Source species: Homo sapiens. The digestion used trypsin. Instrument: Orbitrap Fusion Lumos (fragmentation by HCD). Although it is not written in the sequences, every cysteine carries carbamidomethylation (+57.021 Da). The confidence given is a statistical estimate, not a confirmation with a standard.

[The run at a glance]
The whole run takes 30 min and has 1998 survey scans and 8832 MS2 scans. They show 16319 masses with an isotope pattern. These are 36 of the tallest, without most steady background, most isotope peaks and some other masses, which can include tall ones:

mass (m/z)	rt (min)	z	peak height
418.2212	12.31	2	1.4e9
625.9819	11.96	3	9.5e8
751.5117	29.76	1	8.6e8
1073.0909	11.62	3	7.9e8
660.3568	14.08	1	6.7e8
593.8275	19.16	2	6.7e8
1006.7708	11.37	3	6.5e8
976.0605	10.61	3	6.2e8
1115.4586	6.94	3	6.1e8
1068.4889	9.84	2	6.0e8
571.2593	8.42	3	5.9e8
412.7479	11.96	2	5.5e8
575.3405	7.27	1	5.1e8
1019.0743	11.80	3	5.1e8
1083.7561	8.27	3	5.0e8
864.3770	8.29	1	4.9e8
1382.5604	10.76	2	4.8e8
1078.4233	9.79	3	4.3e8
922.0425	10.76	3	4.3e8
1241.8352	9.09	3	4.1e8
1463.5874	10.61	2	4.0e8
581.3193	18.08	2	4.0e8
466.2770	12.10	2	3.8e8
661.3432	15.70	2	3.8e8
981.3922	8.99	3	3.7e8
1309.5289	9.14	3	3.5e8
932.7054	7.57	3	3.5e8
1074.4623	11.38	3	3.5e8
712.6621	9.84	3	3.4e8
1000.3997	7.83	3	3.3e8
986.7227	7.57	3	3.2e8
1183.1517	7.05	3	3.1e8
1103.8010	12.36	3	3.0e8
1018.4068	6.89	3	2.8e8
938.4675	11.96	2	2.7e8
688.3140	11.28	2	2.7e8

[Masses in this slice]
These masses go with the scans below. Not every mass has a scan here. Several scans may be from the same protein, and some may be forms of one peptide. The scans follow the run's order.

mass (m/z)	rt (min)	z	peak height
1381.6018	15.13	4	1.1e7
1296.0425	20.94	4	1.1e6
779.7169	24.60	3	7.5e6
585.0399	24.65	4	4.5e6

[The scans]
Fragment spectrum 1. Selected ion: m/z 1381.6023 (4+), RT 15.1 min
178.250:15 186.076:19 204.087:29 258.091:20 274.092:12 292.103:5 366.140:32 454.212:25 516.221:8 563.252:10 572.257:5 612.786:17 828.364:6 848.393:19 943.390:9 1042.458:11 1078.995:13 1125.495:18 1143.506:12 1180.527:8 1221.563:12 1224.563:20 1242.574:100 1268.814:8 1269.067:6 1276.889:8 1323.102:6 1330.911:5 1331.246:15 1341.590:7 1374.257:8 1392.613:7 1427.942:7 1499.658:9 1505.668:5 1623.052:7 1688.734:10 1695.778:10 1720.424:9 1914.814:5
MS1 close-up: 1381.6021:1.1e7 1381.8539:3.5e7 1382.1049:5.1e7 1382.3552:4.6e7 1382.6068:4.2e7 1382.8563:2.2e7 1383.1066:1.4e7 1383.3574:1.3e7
Leading candidate: none found

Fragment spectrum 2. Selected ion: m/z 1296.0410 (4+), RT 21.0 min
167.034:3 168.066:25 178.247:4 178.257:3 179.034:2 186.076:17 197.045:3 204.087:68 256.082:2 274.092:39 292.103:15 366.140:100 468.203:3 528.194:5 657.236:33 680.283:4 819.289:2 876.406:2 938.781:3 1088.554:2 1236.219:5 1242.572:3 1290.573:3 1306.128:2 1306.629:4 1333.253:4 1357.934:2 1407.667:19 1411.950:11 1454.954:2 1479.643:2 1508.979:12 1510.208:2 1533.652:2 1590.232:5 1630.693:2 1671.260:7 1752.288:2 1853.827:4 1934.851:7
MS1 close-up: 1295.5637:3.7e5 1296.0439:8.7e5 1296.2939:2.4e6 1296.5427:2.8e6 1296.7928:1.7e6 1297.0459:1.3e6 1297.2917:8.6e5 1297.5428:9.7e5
Leading candidate: LGHCPDPVLVNGEFSSSGPVN[+2569.9046]VSDK, probability 90%
Marked peaks: 468.203 b4; 680.283 b6 +PD; 876.406 b8 +PV; 1088.554 b10 +LV; 168.066 oxonium HexNAc-2H2O; 186.076 oxonium HexNAc-H2O; 204.087 oxonium HexNAc; 274.092 oxonium NeuAc-H2O; 292.103 oxonium NeuAc; 366.140 oxonium HexHexNAc; 528.194 oxonium Hex2HexNAc; 657.236 oxonium HexHexNAcNeuAc; 938.781 Y1+++; 1306.128 Y0++; 1407.667 Y1++; 1590.232 Y3++; 1671.260 Y4++; 1752.288 Y5++; 1306.629 Y0++ isotope

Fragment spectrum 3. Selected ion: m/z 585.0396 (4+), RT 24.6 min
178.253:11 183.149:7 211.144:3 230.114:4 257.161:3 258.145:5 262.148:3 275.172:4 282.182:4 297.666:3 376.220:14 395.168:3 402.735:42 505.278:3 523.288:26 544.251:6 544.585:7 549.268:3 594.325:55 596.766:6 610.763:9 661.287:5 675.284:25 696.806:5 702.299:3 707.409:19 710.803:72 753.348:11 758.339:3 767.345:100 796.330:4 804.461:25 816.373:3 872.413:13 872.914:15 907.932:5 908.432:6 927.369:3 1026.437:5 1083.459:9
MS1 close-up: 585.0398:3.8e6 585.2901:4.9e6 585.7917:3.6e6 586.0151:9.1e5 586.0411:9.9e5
Leading candidate: KGDTFSCMVGHEALPLAFTQK, probability 99%
Marked peaks: 275.172 y2 +QK; 376.220 y3 +T; 523.288 y4 +F; 262.148 y4++; 594.325 y5 +A; 297.666 y5++; 707.409 y6 +L; 804.461 y7 +P; 402.735 y7++; 549.268 b5; 796.330 b7 +SC; 927.369 b8 +M; 1026.437 b9 +V; 1083.459 b10 +G; 610.763 b11++ +H; 675.284 b12++ +E; 710.803 b13++ +A; 767.345 b14++ +L; 544.251 b15+++ +P; 872.413 b16++ +L; 907.932 b17++ +A; 257.161 y2-H2O; 258.145 y2-NH3; 505.278 y4-H2O; 758.339 b14-H2O++; 183.149 internal LP-CO; 211.144 internal LP; 230.114 internal TQ; 282.182 internal ALP; 395.168 internal GHEA; 544.585 b15+++ isotope; 872.914 b16++ isotope; 908.432 b17++ isotope

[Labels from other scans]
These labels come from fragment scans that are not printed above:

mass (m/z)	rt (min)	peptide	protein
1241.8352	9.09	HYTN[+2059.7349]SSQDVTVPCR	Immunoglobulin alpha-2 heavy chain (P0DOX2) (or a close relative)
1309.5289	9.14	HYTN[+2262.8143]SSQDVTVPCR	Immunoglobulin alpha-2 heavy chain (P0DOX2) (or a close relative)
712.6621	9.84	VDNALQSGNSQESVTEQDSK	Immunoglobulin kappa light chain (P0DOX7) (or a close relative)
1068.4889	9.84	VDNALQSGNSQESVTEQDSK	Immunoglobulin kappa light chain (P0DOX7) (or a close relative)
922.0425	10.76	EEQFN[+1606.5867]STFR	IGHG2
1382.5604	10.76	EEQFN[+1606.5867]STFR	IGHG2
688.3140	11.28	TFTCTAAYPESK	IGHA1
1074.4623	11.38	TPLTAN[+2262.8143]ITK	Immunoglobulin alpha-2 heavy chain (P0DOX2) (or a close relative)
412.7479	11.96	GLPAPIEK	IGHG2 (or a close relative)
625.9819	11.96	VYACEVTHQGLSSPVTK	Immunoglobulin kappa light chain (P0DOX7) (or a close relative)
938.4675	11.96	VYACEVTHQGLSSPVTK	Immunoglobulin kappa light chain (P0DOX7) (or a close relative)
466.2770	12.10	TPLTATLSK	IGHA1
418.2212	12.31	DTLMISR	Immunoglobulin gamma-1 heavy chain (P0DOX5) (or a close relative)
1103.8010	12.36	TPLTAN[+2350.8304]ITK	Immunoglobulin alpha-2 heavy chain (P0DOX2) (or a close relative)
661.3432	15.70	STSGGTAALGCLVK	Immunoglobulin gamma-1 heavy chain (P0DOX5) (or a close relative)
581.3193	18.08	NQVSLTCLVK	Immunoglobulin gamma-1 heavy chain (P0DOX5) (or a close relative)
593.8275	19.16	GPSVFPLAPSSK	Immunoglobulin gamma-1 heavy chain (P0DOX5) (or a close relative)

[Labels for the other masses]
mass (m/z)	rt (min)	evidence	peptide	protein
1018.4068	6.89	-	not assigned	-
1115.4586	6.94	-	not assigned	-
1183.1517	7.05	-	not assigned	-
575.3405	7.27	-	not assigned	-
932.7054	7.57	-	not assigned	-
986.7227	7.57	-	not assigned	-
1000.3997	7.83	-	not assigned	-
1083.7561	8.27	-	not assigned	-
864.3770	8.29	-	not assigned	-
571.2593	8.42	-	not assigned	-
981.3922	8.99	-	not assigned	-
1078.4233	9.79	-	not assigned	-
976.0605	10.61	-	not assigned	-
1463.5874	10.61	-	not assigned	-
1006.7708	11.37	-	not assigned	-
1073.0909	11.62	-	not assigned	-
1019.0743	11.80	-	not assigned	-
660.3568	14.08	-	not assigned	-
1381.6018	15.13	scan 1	not assigned	-
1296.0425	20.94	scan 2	LGHCPDPVLVNGEFSSSGPVN[+2569.9046]VSDK	C4BPB
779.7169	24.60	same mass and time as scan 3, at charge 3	KGDTFSCMVGHEALPLAFTQK	IGHA1
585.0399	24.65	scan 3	KGDTFSCMVGHEALPLAFTQK	IGHA1
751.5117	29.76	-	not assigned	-